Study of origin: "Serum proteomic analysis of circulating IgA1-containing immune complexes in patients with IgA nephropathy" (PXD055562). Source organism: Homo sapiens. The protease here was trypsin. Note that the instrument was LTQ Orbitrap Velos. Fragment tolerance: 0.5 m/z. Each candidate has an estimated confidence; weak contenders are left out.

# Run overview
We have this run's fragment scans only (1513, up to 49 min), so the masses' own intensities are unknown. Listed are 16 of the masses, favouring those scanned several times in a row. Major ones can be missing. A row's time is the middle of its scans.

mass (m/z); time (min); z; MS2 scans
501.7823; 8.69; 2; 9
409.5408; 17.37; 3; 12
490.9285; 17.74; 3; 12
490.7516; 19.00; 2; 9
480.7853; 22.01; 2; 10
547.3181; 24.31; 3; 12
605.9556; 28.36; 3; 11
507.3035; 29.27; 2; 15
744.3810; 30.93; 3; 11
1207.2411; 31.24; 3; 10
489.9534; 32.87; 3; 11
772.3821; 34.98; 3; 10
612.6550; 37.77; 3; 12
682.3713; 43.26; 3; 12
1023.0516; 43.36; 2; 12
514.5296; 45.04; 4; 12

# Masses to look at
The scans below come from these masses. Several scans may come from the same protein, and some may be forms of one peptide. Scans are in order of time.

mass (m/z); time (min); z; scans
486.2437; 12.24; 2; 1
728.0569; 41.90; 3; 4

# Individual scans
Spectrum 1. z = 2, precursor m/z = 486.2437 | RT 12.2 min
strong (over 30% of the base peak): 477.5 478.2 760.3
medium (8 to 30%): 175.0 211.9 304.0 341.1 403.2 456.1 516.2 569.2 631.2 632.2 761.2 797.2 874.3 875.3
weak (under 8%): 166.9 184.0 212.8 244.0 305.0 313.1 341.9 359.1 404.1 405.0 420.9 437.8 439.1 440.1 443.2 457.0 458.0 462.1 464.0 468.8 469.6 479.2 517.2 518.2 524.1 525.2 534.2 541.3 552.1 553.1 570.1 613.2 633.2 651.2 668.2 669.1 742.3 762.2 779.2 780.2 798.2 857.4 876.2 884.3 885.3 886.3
Proposed peptides:
* DNIPEDLR (40%)
Fragment assignments:
  175.0 y1
  211.9 b2-H2O
  403.2 y3
  404.1 y3 iso1
  477.5 precursor-H2O²⁺
  552.1 b5-NH3
  553.1 b5-NH3 iso1
  569.2 b5
  570.1 b5 iso1
  780.2 b7-NH3
  797.2 b7
  798.2 b7 iso1

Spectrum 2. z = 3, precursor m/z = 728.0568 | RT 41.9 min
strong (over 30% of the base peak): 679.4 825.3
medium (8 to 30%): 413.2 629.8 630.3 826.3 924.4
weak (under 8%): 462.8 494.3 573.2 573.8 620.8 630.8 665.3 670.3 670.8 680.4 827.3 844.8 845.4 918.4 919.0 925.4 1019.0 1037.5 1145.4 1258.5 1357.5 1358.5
Proposed peptides:
* FAHLLDQVSRVDPEMRIR (60%)
Fragment assignments:
  413.2 b7²⁺
  629.8 y10²⁺
  679.4 y11²⁺
  825.3 b7
  826.3 b7 iso1
  924.4 b8
  925.4 b8 iso1
  1258.5 y10
  1357.5 y11
  1358.5 y11 iso1

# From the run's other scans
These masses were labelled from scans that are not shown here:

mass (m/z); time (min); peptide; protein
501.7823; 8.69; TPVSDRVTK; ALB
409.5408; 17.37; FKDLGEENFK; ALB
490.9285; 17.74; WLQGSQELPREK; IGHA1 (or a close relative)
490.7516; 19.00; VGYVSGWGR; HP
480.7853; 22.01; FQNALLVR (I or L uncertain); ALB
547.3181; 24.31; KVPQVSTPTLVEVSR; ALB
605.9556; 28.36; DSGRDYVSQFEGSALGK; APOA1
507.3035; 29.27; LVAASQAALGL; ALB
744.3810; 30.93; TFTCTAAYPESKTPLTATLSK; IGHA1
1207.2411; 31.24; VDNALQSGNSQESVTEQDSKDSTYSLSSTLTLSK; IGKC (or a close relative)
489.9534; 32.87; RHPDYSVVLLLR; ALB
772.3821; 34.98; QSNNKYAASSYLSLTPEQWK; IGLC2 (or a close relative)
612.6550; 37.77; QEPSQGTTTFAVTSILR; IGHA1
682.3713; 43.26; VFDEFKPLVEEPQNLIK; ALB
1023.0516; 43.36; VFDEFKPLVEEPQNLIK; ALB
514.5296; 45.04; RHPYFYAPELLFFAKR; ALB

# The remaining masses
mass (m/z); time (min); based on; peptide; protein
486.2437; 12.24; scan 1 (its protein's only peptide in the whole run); DNIPEDLR (only a guess); CAMSAP1, if the peptide is right (rests on one peptide)
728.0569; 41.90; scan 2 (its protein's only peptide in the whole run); FAHLLDQVSRVDPEMRIR (uncertain); CDK5RAP1, if the peptide is right (rests on one peptide)